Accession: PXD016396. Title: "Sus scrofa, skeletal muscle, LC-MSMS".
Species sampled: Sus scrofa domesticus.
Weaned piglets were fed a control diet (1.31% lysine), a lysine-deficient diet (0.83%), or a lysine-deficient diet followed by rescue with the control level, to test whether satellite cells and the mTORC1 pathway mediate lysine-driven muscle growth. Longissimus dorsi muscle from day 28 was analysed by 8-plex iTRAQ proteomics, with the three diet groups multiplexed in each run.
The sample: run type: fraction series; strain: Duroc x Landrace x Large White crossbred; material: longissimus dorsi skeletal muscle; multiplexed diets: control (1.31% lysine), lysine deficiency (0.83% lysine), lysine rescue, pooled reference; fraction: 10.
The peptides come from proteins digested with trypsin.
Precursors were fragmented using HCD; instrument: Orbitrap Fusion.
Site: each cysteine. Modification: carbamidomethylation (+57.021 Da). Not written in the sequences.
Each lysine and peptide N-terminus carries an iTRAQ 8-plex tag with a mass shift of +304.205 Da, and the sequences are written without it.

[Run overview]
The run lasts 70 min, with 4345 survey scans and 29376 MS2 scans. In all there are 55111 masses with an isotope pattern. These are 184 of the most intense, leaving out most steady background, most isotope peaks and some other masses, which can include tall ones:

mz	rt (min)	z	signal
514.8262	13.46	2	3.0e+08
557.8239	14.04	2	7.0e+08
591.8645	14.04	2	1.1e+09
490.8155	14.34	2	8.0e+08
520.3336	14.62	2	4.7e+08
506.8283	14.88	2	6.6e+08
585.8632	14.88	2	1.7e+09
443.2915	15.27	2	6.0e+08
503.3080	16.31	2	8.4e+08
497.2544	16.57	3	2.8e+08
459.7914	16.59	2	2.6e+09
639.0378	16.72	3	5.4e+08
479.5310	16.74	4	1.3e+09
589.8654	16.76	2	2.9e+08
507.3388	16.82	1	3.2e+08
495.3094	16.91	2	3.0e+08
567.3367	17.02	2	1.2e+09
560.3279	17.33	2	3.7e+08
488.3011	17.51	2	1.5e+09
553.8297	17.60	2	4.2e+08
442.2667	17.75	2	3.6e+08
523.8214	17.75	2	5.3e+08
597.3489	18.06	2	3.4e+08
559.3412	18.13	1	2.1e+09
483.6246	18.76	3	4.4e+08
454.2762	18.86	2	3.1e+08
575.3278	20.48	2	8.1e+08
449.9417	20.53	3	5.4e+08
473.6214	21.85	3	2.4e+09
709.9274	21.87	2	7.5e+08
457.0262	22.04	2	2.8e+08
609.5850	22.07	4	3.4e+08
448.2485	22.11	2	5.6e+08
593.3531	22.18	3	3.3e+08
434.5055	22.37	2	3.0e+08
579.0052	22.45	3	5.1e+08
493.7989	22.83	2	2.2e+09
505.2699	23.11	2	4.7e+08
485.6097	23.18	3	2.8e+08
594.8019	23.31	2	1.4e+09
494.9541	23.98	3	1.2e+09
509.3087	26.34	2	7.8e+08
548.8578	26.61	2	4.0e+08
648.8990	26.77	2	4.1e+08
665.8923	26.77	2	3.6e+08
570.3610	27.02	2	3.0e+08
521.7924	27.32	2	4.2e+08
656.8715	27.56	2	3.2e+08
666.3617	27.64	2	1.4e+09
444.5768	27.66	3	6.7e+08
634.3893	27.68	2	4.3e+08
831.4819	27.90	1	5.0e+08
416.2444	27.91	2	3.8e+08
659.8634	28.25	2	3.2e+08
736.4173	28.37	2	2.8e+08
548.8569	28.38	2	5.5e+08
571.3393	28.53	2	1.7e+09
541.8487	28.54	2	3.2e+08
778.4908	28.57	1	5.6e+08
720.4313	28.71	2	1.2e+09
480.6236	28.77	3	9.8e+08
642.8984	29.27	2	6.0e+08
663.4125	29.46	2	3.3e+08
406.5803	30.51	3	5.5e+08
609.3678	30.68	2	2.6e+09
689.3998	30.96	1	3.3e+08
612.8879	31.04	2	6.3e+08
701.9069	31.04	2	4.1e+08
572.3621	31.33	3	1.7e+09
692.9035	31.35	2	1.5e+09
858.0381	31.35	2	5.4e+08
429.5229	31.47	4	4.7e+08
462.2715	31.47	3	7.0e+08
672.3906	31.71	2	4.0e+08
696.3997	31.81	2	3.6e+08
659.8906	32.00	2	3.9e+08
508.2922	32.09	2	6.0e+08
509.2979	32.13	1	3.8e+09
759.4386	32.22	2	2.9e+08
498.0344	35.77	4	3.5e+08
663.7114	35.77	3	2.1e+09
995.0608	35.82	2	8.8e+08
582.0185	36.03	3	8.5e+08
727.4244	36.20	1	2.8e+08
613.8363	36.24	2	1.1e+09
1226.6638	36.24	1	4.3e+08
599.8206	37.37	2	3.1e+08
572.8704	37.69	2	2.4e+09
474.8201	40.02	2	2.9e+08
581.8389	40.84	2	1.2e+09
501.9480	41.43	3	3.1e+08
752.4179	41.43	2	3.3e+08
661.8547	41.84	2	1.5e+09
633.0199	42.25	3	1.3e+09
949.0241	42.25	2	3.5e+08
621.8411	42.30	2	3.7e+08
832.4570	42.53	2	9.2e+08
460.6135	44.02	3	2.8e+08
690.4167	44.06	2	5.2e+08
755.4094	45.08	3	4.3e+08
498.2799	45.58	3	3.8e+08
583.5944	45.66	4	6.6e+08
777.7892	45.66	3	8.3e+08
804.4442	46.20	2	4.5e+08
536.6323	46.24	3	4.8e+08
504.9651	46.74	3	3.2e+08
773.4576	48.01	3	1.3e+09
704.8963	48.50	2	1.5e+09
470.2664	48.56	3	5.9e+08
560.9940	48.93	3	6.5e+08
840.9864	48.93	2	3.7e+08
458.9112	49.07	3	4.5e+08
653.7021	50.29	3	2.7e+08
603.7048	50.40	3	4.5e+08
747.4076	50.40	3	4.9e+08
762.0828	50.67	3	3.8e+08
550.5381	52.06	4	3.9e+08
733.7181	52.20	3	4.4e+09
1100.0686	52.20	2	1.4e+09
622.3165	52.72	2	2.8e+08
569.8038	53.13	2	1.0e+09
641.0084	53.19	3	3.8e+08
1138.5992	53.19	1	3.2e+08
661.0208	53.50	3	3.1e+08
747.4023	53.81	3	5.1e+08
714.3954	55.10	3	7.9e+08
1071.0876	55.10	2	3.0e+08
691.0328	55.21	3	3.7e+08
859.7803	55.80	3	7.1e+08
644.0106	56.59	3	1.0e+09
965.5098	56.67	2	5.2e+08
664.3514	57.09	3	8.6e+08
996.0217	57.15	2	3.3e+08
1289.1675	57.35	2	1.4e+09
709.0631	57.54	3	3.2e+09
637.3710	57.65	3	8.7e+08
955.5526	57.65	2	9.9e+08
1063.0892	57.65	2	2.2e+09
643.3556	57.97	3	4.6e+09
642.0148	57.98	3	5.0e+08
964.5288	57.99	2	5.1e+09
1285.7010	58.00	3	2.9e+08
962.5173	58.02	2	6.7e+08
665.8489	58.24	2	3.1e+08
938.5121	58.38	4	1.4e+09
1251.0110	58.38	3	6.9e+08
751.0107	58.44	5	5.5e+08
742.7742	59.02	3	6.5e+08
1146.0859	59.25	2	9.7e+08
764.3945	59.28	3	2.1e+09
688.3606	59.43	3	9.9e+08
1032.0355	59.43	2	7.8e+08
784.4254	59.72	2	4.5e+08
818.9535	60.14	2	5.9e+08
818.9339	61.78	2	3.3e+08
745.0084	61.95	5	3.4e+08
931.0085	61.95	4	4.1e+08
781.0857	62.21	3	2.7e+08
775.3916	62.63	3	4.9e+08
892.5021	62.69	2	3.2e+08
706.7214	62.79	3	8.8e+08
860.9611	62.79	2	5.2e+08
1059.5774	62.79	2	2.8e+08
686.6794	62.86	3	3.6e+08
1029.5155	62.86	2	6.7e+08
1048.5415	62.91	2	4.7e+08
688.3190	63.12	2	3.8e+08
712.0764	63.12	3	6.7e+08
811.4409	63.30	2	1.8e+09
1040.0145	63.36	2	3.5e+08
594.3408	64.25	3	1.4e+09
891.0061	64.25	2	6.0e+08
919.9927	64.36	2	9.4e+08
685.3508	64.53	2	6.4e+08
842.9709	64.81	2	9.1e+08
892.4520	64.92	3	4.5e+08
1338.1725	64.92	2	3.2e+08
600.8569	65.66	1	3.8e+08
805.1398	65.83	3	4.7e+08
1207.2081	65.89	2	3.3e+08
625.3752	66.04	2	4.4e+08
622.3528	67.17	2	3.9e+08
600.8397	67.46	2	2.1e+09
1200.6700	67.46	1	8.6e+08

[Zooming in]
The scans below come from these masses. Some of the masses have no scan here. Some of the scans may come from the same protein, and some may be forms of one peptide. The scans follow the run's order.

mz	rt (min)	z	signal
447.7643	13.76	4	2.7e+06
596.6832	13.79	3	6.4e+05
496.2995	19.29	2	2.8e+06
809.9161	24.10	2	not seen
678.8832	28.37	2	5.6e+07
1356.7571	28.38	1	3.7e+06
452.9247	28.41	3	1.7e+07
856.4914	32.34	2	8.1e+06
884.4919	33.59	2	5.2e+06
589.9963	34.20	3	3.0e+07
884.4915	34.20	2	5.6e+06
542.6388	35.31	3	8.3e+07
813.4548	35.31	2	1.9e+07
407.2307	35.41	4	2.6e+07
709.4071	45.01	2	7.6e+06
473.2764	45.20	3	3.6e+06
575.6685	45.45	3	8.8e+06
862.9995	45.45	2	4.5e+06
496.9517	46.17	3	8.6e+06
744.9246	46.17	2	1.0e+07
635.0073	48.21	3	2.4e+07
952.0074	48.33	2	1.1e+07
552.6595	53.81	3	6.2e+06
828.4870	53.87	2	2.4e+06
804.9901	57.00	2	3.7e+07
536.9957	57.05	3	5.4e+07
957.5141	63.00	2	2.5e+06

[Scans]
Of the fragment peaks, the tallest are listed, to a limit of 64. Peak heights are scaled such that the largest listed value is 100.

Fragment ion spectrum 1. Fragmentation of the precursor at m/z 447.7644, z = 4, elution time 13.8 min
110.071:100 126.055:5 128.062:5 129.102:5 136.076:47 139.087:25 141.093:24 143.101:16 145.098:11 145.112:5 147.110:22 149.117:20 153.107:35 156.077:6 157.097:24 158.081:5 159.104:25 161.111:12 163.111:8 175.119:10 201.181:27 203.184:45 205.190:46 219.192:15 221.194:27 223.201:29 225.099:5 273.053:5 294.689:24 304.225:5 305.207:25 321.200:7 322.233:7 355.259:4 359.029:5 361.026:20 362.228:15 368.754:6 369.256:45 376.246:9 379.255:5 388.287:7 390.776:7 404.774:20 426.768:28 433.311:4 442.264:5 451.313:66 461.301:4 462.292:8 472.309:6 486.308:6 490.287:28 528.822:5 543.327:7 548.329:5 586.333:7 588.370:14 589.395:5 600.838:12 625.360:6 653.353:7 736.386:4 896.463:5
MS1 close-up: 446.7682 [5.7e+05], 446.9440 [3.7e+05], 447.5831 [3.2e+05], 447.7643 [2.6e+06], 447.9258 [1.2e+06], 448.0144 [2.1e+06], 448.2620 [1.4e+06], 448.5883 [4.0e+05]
Match: KAYNDHK (prob. 0.99)
Protein: Nebulin isoform 3 (A0A481BBQ7)
Peak identities:
110.071	H immonium
451.313	y(1)
136.076	Y immonium
369.256	b(1)^2
305.207	whole tag
294.689	y(2)^2
404.774	b(2)^2
588.370	y(2)
600.838	b(5)^2
543.327	b(4)^2
486.308	b(3)^2

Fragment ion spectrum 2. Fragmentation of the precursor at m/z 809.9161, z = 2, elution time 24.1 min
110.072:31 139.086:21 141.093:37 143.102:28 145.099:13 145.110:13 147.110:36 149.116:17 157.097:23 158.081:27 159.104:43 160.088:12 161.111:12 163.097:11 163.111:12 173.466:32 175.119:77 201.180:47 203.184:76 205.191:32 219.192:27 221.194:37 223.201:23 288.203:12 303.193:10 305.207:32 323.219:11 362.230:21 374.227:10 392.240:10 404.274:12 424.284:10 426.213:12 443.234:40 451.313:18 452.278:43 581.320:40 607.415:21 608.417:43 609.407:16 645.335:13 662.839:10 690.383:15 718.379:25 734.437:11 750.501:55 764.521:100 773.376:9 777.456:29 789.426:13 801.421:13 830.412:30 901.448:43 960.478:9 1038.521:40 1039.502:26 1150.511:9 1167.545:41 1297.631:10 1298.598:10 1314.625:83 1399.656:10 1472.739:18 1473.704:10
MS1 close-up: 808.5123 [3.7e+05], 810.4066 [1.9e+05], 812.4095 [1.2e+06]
Match: FEHAGQIQNDR (prob. 0.99)
Protein: Nebulin isoform 3 (A0A481BBQ7)
Peak identities:
175.119	y(1)
901.448	y(8)
452.278	b(1)
1167.545	y(10)
1038.521	y(9)
581.320	b(2)
110.072	H immonium
830.412	y(7)
718.379	b(3)
690.383	a(3)
789.426	b(4)
645.335	y(5)
424.284	a(1)
773.376	y(6)
1150.511	y(10)-NH3

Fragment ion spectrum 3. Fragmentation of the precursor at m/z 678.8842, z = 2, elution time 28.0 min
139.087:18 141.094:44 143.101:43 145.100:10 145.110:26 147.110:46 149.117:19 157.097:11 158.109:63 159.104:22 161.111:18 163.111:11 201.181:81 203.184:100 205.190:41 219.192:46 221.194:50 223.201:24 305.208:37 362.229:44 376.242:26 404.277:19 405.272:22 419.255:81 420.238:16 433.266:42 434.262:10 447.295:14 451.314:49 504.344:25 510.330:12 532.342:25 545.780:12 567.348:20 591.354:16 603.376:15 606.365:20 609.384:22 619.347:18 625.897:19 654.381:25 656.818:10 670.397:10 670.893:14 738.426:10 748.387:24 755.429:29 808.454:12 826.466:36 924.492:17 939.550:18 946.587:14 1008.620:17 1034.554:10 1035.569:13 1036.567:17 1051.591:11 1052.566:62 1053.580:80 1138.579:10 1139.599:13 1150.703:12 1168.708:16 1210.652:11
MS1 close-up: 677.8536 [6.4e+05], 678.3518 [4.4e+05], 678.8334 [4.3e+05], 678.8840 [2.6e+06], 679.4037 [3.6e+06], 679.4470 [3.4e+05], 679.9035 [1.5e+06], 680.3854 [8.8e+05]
Match: GAWEGTK (prob. 0.98)
Protein: Nebulin isoform 3 (A0A481BBQ7)
Peak identities:
451.314	y(1)
362.229	b(1)
433.266	b(2)
305.208	whole tag
748.387	b(4)
609.384	y(3)
405.272	a(2)
619.347	b(3)
924.492	y(5)
591.354	a(3)
738.426	y(4)

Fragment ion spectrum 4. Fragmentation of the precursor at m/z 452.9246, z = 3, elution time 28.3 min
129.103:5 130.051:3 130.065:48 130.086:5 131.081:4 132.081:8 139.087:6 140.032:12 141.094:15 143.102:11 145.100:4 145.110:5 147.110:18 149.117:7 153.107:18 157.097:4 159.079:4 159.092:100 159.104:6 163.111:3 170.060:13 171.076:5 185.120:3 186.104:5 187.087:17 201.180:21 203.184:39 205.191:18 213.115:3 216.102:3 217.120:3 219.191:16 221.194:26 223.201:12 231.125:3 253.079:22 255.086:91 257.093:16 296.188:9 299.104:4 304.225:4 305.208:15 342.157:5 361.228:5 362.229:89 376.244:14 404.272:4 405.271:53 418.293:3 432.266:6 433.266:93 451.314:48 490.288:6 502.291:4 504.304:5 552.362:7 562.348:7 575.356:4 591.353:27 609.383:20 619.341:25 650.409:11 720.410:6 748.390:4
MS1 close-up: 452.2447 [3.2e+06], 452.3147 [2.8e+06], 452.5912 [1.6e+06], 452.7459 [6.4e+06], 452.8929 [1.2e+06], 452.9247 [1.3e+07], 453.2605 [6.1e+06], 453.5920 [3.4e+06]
Same neutral mass as scan 3, in a different charge state and at about the same time. The peaks in common include scan 3's b(1), b(2), b(3), b(4), y(1) and y(3).
Match: GAWEGTK (prob. 0.99)
Protein: Nebulin isoform 3 (A0A481BBQ7)
Peak identities:
159.092	W immonium
433.266	b(2)
362.229	b(1)
405.271	a(2)
451.314	y(1)
591.353	a(3)
619.341	b(3)
609.383	y(3)
305.208	whole tag
296.188	y(3)-H2O^2
552.362	y(2)
720.410	y(4)-H2O
748.390	b(4)

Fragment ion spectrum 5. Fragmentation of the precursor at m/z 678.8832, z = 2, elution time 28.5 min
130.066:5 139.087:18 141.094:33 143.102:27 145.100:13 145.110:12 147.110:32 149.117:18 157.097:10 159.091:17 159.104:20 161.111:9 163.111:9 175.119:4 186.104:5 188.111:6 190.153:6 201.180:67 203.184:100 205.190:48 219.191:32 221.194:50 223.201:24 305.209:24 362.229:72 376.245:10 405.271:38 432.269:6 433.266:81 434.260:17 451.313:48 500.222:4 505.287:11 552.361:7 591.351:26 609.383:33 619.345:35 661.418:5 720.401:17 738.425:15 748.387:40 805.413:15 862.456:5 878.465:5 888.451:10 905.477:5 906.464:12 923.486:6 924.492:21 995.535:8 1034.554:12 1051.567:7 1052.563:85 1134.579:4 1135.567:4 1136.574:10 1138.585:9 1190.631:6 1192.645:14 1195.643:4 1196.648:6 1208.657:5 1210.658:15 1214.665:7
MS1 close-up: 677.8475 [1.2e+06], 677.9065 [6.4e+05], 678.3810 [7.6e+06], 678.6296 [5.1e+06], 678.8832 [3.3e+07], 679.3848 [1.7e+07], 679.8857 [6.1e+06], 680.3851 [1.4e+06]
Same neutral mass as scan 4, at another charge and at about the same time. The peaks in common include that scan's b(1), b(2), b(3), b(4), y(1), y(2) and y(3).
Match: GAWEGTK (prob. 0.99)
Protein: Nebulin isoform 3 (A0A481BBQ7)
Peak identities:
433.266	b(2)
362.229	b(1)
451.313	y(1)
748.387	b(4)
405.271	a(2)
619.345	b(3)
609.383	y(3)
591.351	a(3)
305.209	whole tag
924.492	y(5)
159.091	W immonium
805.413	b(5)
738.425	y(4)
906.464	b(6)
888.451	b(6)-H2O
995.535	y(6)
552.361	y(2)
878.465	a(6)

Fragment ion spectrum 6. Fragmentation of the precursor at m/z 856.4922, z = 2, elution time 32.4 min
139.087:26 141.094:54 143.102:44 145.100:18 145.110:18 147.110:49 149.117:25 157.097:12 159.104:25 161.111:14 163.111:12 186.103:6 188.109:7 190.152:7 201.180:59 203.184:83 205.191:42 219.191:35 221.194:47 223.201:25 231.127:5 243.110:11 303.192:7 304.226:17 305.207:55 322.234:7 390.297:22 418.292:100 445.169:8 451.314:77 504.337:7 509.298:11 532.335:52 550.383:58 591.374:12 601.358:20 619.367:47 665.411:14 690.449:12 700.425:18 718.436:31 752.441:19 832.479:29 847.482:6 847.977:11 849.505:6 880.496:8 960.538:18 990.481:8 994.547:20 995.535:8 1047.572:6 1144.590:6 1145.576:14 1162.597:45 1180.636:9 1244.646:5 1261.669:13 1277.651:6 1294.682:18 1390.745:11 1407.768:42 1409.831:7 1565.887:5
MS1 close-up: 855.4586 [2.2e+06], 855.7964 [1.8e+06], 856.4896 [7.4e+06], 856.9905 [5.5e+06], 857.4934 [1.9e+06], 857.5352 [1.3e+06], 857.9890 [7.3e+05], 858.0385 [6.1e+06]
Match: INSVNQSDVK (prob. 0.99)
Protein: Nebulin isoform 3 (A0A481BBQ7)
Peak identities:
418.292	b(1)
451.314	y(1)
550.383	y(2)
532.335	b(2)
619.367	b(3)
1162.597	b(8)
718.436	b(4)
832.479	b(5)
390.297	a(1)
601.358	b(3)-H2O
994.547	y(6)
752.441	y(4)
1294.682	y(9)
960.538	b(6)
700.425	b(4)-H2O
1145.576	b(8)-NH3
665.411	y(3)
1261.669	b(9)
591.374	a(3)
847.977	parent-NH3^2
1180.636	y(8)
880.496	y(5)
445.169	int. NQSD
504.337	a(2)
1144.590	b(8)-H2O
847.482	parent-H2O^2
1047.572	b(7)
1277.651	y(9)-NH3
1244.646	b(9)-NH3

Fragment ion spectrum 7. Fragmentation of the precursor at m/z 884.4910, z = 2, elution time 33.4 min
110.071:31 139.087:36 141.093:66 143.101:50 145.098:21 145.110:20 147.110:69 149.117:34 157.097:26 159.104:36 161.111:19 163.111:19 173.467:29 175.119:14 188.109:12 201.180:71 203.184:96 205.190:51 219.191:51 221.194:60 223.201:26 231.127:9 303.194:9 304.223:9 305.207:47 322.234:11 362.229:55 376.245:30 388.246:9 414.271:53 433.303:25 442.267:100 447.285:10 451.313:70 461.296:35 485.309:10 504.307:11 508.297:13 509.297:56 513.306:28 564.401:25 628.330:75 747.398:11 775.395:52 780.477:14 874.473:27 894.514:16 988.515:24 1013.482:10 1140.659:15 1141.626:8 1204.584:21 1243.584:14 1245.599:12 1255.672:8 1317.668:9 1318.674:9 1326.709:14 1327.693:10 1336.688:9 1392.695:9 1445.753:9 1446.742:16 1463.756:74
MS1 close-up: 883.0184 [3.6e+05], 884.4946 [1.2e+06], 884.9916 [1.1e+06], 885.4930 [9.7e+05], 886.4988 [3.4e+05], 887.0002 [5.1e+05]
Match: HADFVNSELK (prob. 0.99)
Protein: Nebulin isoform 3 (A0A481BBQ7)
Peak identities:
442.267	b(1)
628.330	b(3)
451.313	y(1)
414.271	a(1)
775.395	b(4)
110.071	H immonium
513.306	b(2)
874.473	b(5)
564.401	y(2)
433.303	y(1)-H2O
988.515	b(6)
1204.584	b(8)
894.514	y(5)
1140.659	y(7)
780.477	y(4)
1326.709	y(9)
485.309	a(2)
1318.674	b(9) M+1
1317.668	b(9)
1255.672	y(8)

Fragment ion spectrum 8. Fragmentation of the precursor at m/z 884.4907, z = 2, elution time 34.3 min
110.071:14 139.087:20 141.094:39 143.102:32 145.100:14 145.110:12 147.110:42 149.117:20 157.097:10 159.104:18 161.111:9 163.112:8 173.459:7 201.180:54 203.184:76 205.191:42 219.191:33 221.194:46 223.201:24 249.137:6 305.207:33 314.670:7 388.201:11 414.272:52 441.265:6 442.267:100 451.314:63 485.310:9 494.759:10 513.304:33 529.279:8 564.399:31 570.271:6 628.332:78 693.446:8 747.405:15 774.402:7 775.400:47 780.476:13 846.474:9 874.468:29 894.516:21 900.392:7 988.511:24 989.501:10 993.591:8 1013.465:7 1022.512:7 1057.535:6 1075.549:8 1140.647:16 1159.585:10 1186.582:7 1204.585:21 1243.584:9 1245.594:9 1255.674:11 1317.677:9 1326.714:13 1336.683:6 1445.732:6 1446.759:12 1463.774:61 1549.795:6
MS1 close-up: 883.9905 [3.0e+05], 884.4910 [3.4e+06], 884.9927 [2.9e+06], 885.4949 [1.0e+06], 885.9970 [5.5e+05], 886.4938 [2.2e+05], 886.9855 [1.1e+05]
The same precursor as scan 7. Recurring here: that scan's b(9), y(1), y(2), y(4), y(5), y(7), y(8) and y(9).
Match: HADFVNSELK (prob. 0.99)
Protein: Nebulin isoform 3 (A0A481BBQ7)
Peak identities:
442.267	b(1)
628.332	b(3)
451.314	y(1)
414.272	a(1)
775.400	b(4)
513.304	b(2)
564.399	y(2)
874.468	b(5)
988.511	b(6)
1204.585	b(8)
894.516	y(5)
1140.647	y(7)
747.405	a(4)
110.071	H immonium
1326.714	y(9)
780.476	y(4)
1255.674	y(8)
494.759	b(6)^2
846.474	a(5)
1317.677	b(9)
485.310	a(2)
993.591	y(6)
693.446	y(3)
1075.549	b(7)
1186.582	b(8)-H2O
1057.535	b(7)-H2O

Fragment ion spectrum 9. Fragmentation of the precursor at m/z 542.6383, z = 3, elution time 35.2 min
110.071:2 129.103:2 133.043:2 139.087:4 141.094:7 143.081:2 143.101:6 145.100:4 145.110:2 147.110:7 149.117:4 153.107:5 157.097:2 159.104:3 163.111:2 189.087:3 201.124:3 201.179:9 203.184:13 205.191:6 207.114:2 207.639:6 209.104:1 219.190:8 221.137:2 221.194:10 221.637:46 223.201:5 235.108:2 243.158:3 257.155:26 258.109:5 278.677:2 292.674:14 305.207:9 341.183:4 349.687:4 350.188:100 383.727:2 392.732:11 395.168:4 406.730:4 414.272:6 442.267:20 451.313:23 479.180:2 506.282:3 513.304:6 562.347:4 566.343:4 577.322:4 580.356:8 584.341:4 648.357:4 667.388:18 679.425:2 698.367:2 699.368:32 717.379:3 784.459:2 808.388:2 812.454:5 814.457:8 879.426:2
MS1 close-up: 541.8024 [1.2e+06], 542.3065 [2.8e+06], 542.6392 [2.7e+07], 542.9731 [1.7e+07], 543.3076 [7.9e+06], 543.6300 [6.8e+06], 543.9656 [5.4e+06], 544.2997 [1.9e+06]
Match: HAADIFSEK (prob. 0.99)
Protein: Nebulin isoform 3 (A0A481BBQ7)
Peak identities:
350.188	b(4)^2
221.637	b(1)^2
699.368	b(4)
257.155	b(2)^2
451.313	y(1)
442.267	b(1)
667.388	y(3)
292.674	b(3)^2
580.356	y(2)
814.457	y(4)
513.304	b(2)
414.272	a(1)
258.109	int. AAD
812.454	b(5)
341.183	b(4)-H2O^2
406.730	b(5)^2
584.341	b(3)
562.347	y(2)-H2O
143.081	int. AA
110.071	H immonium
784.459	a(5)
235.108	int. FS

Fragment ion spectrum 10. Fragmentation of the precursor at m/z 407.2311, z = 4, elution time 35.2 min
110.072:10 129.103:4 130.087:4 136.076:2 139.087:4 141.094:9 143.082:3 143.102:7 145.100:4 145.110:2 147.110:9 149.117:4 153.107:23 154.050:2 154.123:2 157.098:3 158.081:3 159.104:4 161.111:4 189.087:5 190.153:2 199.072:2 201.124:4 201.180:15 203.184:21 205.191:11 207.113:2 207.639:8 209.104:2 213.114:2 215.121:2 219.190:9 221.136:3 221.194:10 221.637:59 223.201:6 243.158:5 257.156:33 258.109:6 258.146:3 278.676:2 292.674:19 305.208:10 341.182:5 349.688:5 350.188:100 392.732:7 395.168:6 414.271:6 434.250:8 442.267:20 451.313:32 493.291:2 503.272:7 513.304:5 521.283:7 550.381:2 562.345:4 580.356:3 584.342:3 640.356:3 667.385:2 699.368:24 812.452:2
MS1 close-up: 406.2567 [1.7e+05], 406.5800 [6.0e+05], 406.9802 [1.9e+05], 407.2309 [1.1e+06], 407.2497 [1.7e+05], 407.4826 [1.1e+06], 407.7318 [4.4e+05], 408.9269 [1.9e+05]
Same neutral mass as scan 9, in a different charge state and at about the same time. Recurring here: scan 9's b(3), b(3)^2, b(4), b(4)^2, b(5), y(1), y(2) and y(3).
Match: HAADIFSEK (prob. 0.99)
Protein: Nebulin isoform 3 (A0A481BBQ7)
Peak identities:
350.188	b(4)^2
221.637	b(1)^2
257.156	b(2)^2
451.313	y(1)
699.368	b(4)
442.267	b(1)
292.674	b(3)^2
305.208	whole tag
110.072	H immonium
258.109	int. AAD
414.271	a(1)
513.304	b(2)
341.182	b(4)-H2O^2
562.345	y(2)-H2O
584.342	b(3)
580.356	y(2)
812.452	b(5)
667.385	y(3)

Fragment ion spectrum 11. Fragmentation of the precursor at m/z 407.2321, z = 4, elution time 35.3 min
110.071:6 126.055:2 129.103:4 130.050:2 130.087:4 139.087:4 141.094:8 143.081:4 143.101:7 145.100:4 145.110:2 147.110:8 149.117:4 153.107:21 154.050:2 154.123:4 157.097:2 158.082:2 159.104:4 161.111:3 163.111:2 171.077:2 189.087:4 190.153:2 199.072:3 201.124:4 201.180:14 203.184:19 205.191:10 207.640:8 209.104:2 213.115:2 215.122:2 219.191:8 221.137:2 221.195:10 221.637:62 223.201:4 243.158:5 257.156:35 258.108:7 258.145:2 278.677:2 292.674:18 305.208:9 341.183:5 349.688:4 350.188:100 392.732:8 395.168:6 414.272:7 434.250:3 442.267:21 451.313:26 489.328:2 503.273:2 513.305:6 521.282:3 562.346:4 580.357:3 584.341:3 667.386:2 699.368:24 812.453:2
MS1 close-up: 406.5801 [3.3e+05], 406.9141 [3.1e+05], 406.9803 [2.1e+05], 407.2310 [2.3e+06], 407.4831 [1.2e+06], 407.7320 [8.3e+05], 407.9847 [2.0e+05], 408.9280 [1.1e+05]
Same precursor as scan 10 and at about the same time. Recurring here: that scan's b(3), b(3)^2, b(4), b(4)^2, b(5), y(1), y(2) and y(3).
Match: HAADIFSEK (prob. 0.99)
Protein: Nebulin isoform 3 (A0A481BBQ7)
Peak identities:
350.188	b(4)^2
221.637	b(1)^2
257.156	b(2)^2
451.313	y(1)
699.368	b(4)
442.267	b(1)
292.674	b(3)^2
305.208	whole tag
414.272	a(1)
258.108	int. AAD
110.071	H immonium
513.305	b(2)
341.183	b(4)-H2O^2
143.081	int. AA
562.346	y(2)-H2O
580.357	y(2)
584.341	b(3)
667.386	y(3)
812.453	b(5)

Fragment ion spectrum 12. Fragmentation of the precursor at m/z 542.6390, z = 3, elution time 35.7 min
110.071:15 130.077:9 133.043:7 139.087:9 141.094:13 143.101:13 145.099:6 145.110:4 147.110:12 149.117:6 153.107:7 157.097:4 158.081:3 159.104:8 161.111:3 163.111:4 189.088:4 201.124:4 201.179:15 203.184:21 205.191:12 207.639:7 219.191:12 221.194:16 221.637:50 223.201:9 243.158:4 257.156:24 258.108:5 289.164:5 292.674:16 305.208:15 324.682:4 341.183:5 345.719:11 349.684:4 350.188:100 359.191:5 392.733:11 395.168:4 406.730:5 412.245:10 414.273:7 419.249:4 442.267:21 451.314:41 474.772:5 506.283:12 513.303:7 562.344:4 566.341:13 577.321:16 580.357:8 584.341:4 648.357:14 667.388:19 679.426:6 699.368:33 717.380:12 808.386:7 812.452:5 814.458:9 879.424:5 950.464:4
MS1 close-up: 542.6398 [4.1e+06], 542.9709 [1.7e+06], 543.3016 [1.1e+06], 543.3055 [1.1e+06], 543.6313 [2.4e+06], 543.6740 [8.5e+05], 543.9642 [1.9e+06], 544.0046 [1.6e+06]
The same neutral mass as scan 10, in a different charge state and at about the same time. The peaks in common include scan 10's b(3), b(3)^2, b(4), b(4)^2, b(5), y(1), y(2) and y(3).
Match: HAADIFSEK (prob. 0.99)
Protein: Nebulin isoform 3 (A0A481BBQ7)
Peak identities:
350.188	b(4)^2
221.637	b(1)^2
451.314	y(1)
699.368	b(4)
257.156	b(2)^2
442.267	b(1)
667.388	y(3)
292.674	b(3)^2
110.071	H immonium
305.208	whole tag
814.458	y(4)
580.357	y(2)
513.303	b(2)
414.273	a(1)
812.452	b(5)
258.108	int. AAD
406.730	b(5)^2
341.183	b(4)-H2O^2
584.341	b(3)
562.344	y(2)-H2O

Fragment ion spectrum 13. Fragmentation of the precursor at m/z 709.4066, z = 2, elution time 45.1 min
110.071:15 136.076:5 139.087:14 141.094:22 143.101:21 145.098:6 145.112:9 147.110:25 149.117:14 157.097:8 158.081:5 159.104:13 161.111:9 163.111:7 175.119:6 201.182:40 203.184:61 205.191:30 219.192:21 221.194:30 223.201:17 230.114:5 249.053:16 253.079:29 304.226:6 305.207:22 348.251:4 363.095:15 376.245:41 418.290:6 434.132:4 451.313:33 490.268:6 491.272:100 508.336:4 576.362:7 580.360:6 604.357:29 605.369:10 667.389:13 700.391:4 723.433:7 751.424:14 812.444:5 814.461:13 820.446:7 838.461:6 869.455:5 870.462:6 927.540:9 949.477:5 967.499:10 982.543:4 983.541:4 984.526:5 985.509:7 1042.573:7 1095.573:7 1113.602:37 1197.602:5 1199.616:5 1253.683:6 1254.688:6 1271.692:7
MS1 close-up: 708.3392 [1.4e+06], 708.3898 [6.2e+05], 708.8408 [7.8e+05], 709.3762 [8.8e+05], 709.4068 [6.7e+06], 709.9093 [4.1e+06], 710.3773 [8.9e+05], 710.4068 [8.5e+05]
Against scan 9, this peptide measures about 208.09 Da lighter. The peaks in common include scan 9's y(1), y(2), y(3) and y(4). Shifted by that mass: scan 9's b(3) to 376.245 (b(1) here), b(4) to 491.272 (b(2) here), b(5) to 604.357 (b(3) here).
Match: ADIFSEK (prob. 0.99)
Protein: Nebulin isoform 3 (A0A481BBQ7)
Peak identities:
491.272	b(2)
376.245	b(1)
451.313	y(1)
604.357	b(3)
751.424	b(4)
814.461	y(4)
667.389	y(3)
967.499	b(6)
927.540	y(5)
820.446	b(5)-H2O
1042.573	y(6)
576.362	a(3)
723.433	a(4)
580.360	y(2)
838.461	b(5)
949.477	b(6)-H2O
700.391	parent-H2O^2
348.251	a(1)

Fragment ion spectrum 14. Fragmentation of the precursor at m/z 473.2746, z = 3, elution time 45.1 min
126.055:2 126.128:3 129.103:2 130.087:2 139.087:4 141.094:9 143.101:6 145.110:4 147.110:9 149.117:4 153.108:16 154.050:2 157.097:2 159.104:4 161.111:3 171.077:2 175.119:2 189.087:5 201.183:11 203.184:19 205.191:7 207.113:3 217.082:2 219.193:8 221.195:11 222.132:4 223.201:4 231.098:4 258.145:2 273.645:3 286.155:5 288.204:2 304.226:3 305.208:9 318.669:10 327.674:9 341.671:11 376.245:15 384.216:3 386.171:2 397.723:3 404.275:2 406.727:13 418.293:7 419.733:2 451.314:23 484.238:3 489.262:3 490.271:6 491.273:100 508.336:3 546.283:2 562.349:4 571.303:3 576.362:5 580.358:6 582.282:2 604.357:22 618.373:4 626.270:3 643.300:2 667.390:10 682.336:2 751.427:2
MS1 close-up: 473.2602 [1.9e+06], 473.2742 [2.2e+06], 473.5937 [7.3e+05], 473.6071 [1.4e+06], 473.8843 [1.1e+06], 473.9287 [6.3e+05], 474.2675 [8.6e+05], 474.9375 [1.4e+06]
The same neutral mass as scan 13, in a different charge state and at about the same time. The peaks in common include that scan's b(1), b(2), b(3), b(4), y(1), y(2) and y(3).
Match: ADIFSEK (prob. 0.99)
Protein: Nebulin isoform 3 (A0A481BBQ7)
Peak identities:
491.273	b(2)
451.314	y(1)
604.357	b(3)
376.245	b(1)
667.390	y(3)
580.358	y(2)
576.362	a(3)
189.087	int. SE-CO
562.349	y(2)-H2O
751.427	b(4)
217.082	int. SE

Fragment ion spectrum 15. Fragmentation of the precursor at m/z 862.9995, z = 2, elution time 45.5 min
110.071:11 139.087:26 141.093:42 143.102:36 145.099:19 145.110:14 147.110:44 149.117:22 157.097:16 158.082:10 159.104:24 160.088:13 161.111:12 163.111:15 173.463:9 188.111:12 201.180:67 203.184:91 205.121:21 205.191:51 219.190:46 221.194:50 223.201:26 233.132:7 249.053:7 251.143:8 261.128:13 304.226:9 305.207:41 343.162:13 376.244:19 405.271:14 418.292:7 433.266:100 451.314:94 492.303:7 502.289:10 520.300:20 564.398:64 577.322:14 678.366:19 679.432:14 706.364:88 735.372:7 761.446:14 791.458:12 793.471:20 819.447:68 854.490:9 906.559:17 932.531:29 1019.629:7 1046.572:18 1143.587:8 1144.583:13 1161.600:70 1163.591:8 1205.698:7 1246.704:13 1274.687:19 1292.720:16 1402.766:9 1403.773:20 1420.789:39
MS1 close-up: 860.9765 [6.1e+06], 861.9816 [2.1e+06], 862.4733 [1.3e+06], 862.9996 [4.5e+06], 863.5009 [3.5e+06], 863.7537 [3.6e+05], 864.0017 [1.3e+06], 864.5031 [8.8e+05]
Match: QSGEILNDIK (prob. 0.99)
Protein: Nebulin isoform 3 (A0A481BBQ7)
Peak identities:
433.266	b(1)
451.314	y(1)
706.364	b(4)
1161.600	b(8)
819.447	b(5)
564.398	y(2)
932.531	b(6)
520.300	b(2)
793.471	y(4)
1274.687	b(9)
678.366	a(4)
1046.572	b(7)
906.559	y(5)
1292.720	y(9)
679.432	y(3)
577.322	b(3)
405.271	a(1)
1144.583	b(8)-NH3
343.162	int. LND
791.458	a(5)
502.289	b(2)-H2O
854.490	parent-NH3^2
1143.587	b(8)-H2O
492.303	a(2)
1019.629	y(6)
1205.698	y(8)

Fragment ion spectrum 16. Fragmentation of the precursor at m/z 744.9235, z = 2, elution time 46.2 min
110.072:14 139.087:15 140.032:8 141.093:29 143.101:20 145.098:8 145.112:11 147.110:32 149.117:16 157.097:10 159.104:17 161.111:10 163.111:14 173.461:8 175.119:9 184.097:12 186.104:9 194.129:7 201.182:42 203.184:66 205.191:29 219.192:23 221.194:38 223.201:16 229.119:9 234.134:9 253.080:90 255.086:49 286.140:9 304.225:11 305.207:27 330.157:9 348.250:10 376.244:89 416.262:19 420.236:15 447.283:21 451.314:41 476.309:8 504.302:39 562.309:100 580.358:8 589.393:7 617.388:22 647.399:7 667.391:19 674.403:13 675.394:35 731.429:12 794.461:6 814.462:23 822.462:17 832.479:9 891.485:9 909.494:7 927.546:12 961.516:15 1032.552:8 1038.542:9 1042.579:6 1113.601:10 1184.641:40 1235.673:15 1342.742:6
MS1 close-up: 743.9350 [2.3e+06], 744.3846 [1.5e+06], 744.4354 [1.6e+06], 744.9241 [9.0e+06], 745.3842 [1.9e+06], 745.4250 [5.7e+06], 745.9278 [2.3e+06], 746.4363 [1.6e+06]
Compared with scan 14, this peptide measures about 71.03 Da heavier. The peaks in common include that scan's b(1), y(1), y(2) and y(3). Shifted by that mass: scan 14's b(2) to 562.309 (b(3) here), b(3) to 675.394 (b(4) here), b(4) to 822.462 (b(5) here).
Match: AADIFSEK (prob. 0.99)
Protein: Nebulin isoform 3 (A0A481BBQ7)
Peak identities:
562.309	b(3)
376.244	b(1)
451.314	y(1)
675.394	b(4)
814.462	y(4)
447.283	b(2)
667.391	y(3)
822.462	b(5)
927.546	y(5)
348.250	a(1)
1113.601	y(7)
1038.542	b(7)
891.485	b(6)-H2O
580.358	y(2)
647.399	a(4)
909.494	b(6)
1042.579	y(6)

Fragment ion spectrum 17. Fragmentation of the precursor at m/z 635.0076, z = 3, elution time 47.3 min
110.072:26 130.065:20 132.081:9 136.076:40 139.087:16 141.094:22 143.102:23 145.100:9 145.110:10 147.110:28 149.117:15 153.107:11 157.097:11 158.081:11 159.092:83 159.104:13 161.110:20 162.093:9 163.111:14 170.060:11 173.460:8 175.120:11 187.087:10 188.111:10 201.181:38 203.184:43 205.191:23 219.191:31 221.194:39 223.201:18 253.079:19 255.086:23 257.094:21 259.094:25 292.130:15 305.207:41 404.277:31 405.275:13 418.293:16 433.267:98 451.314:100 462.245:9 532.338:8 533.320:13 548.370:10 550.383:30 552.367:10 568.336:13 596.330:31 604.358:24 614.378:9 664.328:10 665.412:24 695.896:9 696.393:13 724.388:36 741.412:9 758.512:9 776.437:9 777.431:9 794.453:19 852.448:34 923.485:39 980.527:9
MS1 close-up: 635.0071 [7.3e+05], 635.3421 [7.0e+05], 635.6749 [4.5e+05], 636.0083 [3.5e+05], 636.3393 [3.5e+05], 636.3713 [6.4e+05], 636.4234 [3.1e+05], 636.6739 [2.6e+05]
Match: QYQQAWEDVK (prob. 0.99)
Protein: Nebulin isoform 3 (A0A481BBQ7)
Peak identities:
451.314	y(1)
433.267	b(1)
159.092	W immonium
136.076	Y immonium
923.485	b(5)
724.388	b(3)
852.448	b(4)
596.330	b(2)
550.383	y(2)
665.412	y(3)
794.453	y(4)
696.393	a(3)
405.275	a(1)
568.336	a(2)
777.431	y(4)-NH3
776.437	y(4)-H2O
980.527	y(5)

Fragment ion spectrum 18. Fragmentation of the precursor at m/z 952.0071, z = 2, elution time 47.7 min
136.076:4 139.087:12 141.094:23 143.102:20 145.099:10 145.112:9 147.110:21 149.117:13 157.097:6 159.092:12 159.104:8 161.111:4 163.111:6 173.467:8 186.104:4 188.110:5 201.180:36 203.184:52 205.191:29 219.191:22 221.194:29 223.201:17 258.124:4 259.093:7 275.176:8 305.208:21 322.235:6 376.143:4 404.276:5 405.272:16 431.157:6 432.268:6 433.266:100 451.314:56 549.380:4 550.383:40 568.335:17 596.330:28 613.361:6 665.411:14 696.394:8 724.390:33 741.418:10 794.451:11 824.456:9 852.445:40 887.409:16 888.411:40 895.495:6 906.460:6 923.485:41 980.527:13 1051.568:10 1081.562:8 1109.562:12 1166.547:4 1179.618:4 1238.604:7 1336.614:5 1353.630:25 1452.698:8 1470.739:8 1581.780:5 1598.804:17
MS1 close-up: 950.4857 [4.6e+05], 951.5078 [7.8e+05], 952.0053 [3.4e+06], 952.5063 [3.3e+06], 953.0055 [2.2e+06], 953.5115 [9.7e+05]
The same neutral mass as scan 17, in a different charge state and at about the same time. The peaks in common include that scan's b(3), b(4), b(5), y(1), y(2), y(3), y(4) and y(5).
Match: QYQQAWEDVK (prob. 0.99)
Protein: Nebulin isoform 3 (A0A481BBQ7)
Peak identities:
433.266	b(1)
451.314	y(1)
923.485	b(5)
550.383	y(2)
852.445	b(4)
724.390	b(3)
596.330	b(2)
1353.630	b(8)
568.335	a(2)
405.272	a(1)
665.411	y(3)
980.527	y(5)
159.092	W immonium
1109.562	b(6)
794.451	y(4)
1051.568	y(6)
824.456	a(4)
696.394	a(3)
1470.739	y(9)
1452.698	b(9)
1081.562	a(6)
1238.604	b(7)
906.460	b(5)-NH3
1336.614	b(8)-NH3
136.076	Y immonium
1179.618	y(7)
258.124	int. AW

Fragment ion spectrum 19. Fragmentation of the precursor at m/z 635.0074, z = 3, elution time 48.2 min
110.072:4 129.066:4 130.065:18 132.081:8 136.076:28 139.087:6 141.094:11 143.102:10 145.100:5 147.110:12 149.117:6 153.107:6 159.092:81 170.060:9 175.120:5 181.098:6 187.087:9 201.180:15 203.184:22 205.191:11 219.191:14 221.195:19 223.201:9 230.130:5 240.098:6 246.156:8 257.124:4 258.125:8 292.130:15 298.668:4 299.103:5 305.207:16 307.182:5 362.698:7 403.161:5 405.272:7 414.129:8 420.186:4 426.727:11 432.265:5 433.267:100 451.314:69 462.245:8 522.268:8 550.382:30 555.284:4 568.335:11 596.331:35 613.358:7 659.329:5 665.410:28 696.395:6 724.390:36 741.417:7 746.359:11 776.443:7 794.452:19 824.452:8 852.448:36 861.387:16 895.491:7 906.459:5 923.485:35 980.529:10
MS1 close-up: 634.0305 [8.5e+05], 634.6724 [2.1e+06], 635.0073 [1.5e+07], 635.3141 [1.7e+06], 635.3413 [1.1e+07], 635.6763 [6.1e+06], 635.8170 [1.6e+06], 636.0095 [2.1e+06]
Same precursor as scan 17. The peaks in common include scan 17's b(3), b(4), b(5), y(1), y(2), y(3), y(4) and y(5).
Match: QYQQAWEDVK (prob. 0.99)
Protein: Nebulin isoform 3 (A0A481BBQ7)
Peak identities:
433.267	b(1)
159.092	W immonium
451.314	y(1)
724.390	b(3)
852.448	b(4)
923.485	b(5)
596.331	b(2)
550.382	y(2)
665.410	y(3)
136.076	Y immonium
794.452	y(4)
292.130	int. YQ
568.335	a(2)
980.529	y(5)
258.125	int. AW
824.452	a(4)
776.443	y(4)-H2O
405.272	a(1)
895.491	a(5)
696.395	a(3)
230.130	int. AW-CO
906.459	b(5)-NH3
257.124	int. QQ
420.186	int. YQQ

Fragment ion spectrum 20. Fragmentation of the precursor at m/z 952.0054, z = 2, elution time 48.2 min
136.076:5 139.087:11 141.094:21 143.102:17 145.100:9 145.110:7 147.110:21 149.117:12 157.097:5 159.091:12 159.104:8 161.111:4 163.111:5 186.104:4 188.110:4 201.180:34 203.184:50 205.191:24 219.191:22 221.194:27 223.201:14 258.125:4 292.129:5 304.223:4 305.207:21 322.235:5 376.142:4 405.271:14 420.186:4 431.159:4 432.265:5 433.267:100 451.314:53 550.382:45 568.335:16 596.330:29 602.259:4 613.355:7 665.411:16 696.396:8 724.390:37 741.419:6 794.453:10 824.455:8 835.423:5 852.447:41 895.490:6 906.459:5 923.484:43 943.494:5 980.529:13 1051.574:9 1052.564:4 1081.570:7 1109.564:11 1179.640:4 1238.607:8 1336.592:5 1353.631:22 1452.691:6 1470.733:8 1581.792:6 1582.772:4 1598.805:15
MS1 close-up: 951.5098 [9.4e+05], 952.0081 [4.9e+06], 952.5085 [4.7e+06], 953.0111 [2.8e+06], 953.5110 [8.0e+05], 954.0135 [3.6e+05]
Same precursor as scan 18 and at about the same time. Shared peaks include that scan's y(1), y(2), y(3), y(4), y(5), y(6), y(7) and y(9).
Match: QYQQAWEDVK (prob. 0.99)
Protein: Nebulin isoform 3 (A0A481BBQ7)
Peak identities:
433.267	b(1)
451.314	y(1)
550.382	y(2)
923.484	b(5)
852.447	b(4)
724.390	b(3)
596.330	b(2)
1353.631	b(8)
568.335	a(2)
665.411	y(3)
405.271	a(1)
980.529	y(5)
159.091	W immonium
1109.564	b(6)
794.453	y(4)
1051.574	y(6)
824.455	a(4)
696.396	a(3)
1238.607	b(7)
1470.733	y(9)
1081.570	a(6)
895.490	a(5)
1452.691	b(9)
906.459	b(5)-NH3
943.494	parent-NH3^2
835.423	b(4)-NH3
292.129	int. YQ
136.076	Y immonium
1336.592	b(8)-NH3
258.125	int. AW
1179.640	y(7)
420.186	int. YQQ

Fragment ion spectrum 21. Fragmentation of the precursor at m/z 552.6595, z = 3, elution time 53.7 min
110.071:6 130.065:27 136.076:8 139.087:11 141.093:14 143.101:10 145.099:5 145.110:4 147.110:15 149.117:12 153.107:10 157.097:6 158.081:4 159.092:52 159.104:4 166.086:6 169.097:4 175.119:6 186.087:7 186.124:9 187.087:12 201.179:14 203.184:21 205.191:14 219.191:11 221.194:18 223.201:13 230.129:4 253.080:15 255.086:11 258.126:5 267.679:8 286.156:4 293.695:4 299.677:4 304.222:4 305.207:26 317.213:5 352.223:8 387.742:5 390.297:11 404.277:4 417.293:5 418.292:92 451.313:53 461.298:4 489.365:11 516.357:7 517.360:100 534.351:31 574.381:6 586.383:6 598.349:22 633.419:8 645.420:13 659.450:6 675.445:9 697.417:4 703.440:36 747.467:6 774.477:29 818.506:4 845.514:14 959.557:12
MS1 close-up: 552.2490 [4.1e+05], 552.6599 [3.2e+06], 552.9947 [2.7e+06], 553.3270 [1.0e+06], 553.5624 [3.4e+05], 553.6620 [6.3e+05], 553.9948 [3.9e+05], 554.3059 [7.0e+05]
Match: LVWAANVM(ox)K (prob. 0.99)
Protein: Nebulin isoform 3 (A0A481BBQ7)
Peak identities:
517.360	b(2)
418.292	b(1)
451.313	y(1)
159.092	W immonium
703.440	b(3)
534.351	y(2)-CH4SO
774.477	b(4)
598.349	y(2)
845.514	b(5)
959.557	b(6)
489.365	a(2)
390.297	a(1)
675.445	a(3)
633.419	y(3)-CH4SO
267.679	y(2)-CH4SO^2
186.087	int. AN
697.417	y(3)
299.677	y(2)^2

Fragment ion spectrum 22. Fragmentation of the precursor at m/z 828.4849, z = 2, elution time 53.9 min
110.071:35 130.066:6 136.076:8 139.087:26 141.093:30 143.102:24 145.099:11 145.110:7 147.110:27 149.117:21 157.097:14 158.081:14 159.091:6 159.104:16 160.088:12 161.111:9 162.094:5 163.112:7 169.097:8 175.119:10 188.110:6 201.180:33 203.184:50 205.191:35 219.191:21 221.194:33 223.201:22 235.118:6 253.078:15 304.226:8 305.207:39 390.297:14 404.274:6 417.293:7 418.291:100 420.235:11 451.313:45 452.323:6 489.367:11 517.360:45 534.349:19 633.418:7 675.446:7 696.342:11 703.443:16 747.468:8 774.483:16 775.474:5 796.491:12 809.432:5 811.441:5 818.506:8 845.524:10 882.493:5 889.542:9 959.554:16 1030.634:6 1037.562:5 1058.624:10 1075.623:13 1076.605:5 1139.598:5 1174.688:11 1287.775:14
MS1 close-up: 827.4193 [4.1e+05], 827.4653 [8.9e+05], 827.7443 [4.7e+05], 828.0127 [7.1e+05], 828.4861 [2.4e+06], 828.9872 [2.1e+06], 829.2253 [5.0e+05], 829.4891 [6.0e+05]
Same neutral mass as scan 21, in a different charge state and at about the same time. Recurring here: scan 21's b(1), b(2), b(3), b(4), b(5), b(6) and y(1).
Match: LVWAANVM(ox)K (prob. 0.99)
Protein: Nebulin isoform 3 (A0A481BBQ7)
Peak identities:
418.291	b(1)
517.360	b(2)
451.313	y(1)
534.349	y(2)-CH4SO
703.443	b(3)
774.483	b(4)
959.554	b(6)
390.297	a(1)
796.491	parent-CH4SO^2
489.367	a(2)
1058.624	b(7)
845.524	b(5)
675.446	a(3)
633.418	y(3)-CH4SO
159.091	W immonium
882.493	y(5)
1139.598	y(7)

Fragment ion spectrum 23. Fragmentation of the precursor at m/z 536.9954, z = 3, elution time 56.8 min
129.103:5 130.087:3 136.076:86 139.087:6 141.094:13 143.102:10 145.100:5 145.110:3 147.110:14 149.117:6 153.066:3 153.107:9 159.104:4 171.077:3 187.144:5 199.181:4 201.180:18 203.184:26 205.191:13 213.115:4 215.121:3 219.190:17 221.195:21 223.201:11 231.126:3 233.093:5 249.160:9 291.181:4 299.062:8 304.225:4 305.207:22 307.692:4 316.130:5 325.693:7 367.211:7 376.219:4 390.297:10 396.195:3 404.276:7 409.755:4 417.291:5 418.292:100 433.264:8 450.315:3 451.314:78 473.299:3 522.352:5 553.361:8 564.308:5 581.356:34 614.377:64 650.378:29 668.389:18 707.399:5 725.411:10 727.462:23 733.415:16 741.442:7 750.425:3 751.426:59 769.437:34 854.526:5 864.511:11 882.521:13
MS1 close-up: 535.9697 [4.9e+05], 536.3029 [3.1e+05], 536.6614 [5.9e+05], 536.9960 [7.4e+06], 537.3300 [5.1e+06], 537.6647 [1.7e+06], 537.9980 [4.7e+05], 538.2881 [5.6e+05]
Match: LYSTILYK (prob. 0.99)
Protein: Nebulin isoform 3 (A0A481BBQ7)
Peak identities:
418.292	b(1)
136.076	Y immonium
451.314	y(1)
614.377	y(2)
751.426	b(4)-H2O
581.356	b(2)
769.437	b(4)
650.378	b(3)-H2O
727.462	y(3)
668.389	b(3)
882.521	b(5)
864.511	b(5)-H2O
390.297	a(1)
553.361	a(2)
741.442	a(4)
854.526	a(5)
307.692	y(2)^2

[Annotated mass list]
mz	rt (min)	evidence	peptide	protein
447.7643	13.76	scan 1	KAYNDHK	Nebulin isoform 3 (A0A481BBQ7)
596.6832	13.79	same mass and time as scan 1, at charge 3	KAYNDHK	Nebulin isoform 3 (A0A481BBQ7)
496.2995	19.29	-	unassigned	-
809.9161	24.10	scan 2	FEHAGQIQNDR	Nebulin isoform 3 (A0A481BBQ7)
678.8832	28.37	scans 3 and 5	GAWEGTK	Nebulin isoform 3 (A0A481BBQ7)
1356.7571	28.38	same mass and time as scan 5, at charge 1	GAWEGTK	Nebulin isoform 3 (A0A481BBQ7)
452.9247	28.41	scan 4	GAWEGTK	Nebulin isoform 3 (A0A481BBQ7)
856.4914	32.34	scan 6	INSVNQSDVK	Nebulin isoform 3 (A0A481BBQ7)
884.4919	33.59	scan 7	HADFVNSELK	Nebulin isoform 3 (A0A481BBQ7)
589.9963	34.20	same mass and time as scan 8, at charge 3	HADFVNSELK	Nebulin isoform 3 (A0A481BBQ7)
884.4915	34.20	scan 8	HADFVNSELK	Nebulin isoform 3 (A0A481BBQ7)
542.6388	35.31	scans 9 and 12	HAADIFSEK	Nebulin isoform 3 (A0A481BBQ7)
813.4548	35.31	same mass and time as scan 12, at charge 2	HAADIFSEK	Nebulin isoform 3 (A0A481BBQ7)
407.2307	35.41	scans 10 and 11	HAADIFSEK	Nebulin isoform 3 (A0A481BBQ7)
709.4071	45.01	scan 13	ADIFSEK	Nebulin isoform 3 (A0A481BBQ7)
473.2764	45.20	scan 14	ADIFSEK	Nebulin isoform 3 (A0A481BBQ7)
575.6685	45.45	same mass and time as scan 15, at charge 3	QSGEILNDIK	Nebulin isoform 3 (A0A481BBQ7)
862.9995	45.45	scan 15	QSGEILNDIK	Nebulin isoform 3 (A0A481BBQ7)
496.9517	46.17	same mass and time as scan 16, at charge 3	AADIFSEK	Nebulin isoform 3 (A0A481BBQ7)
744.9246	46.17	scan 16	AADIFSEK	Nebulin isoform 3 (A0A481BBQ7)
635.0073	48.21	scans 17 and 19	QYQQAWEDVK	Nebulin isoform 3 (A0A481BBQ7)
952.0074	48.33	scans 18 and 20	QYQQAWEDVK	Nebulin isoform 3 (A0A481BBQ7)
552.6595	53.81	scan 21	LVWAANVM(ox)K	Nebulin isoform 3 (A0A481BBQ7)
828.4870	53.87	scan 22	LVWAANVM(ox)K	Nebulin isoform 3 (A0A481BBQ7)
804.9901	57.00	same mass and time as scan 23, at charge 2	LYSTILYK	Nebulin isoform 3 (A0A481BBQ7)
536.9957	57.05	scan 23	LYSTILYK	Nebulin isoform 3 (A0A481BBQ7)
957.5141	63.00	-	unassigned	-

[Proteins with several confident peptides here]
- Scans 1, 2, 3, 4, 5, 6, 7, 8, 9, 10, 11, 12, 13, 14, 15, 16, 17, 18, 19, 20, 21, 22 and 23: 12 peptides of Nebulin isoform 3 (A0A481BBQ7). These scans cover residues 3700-3709, 3760-3768, 3777-3783, 4108-4116, 4141-4150, 4247-4257, 4385-4394, 4425-4439 and 4457-4466 of its 6704 residues.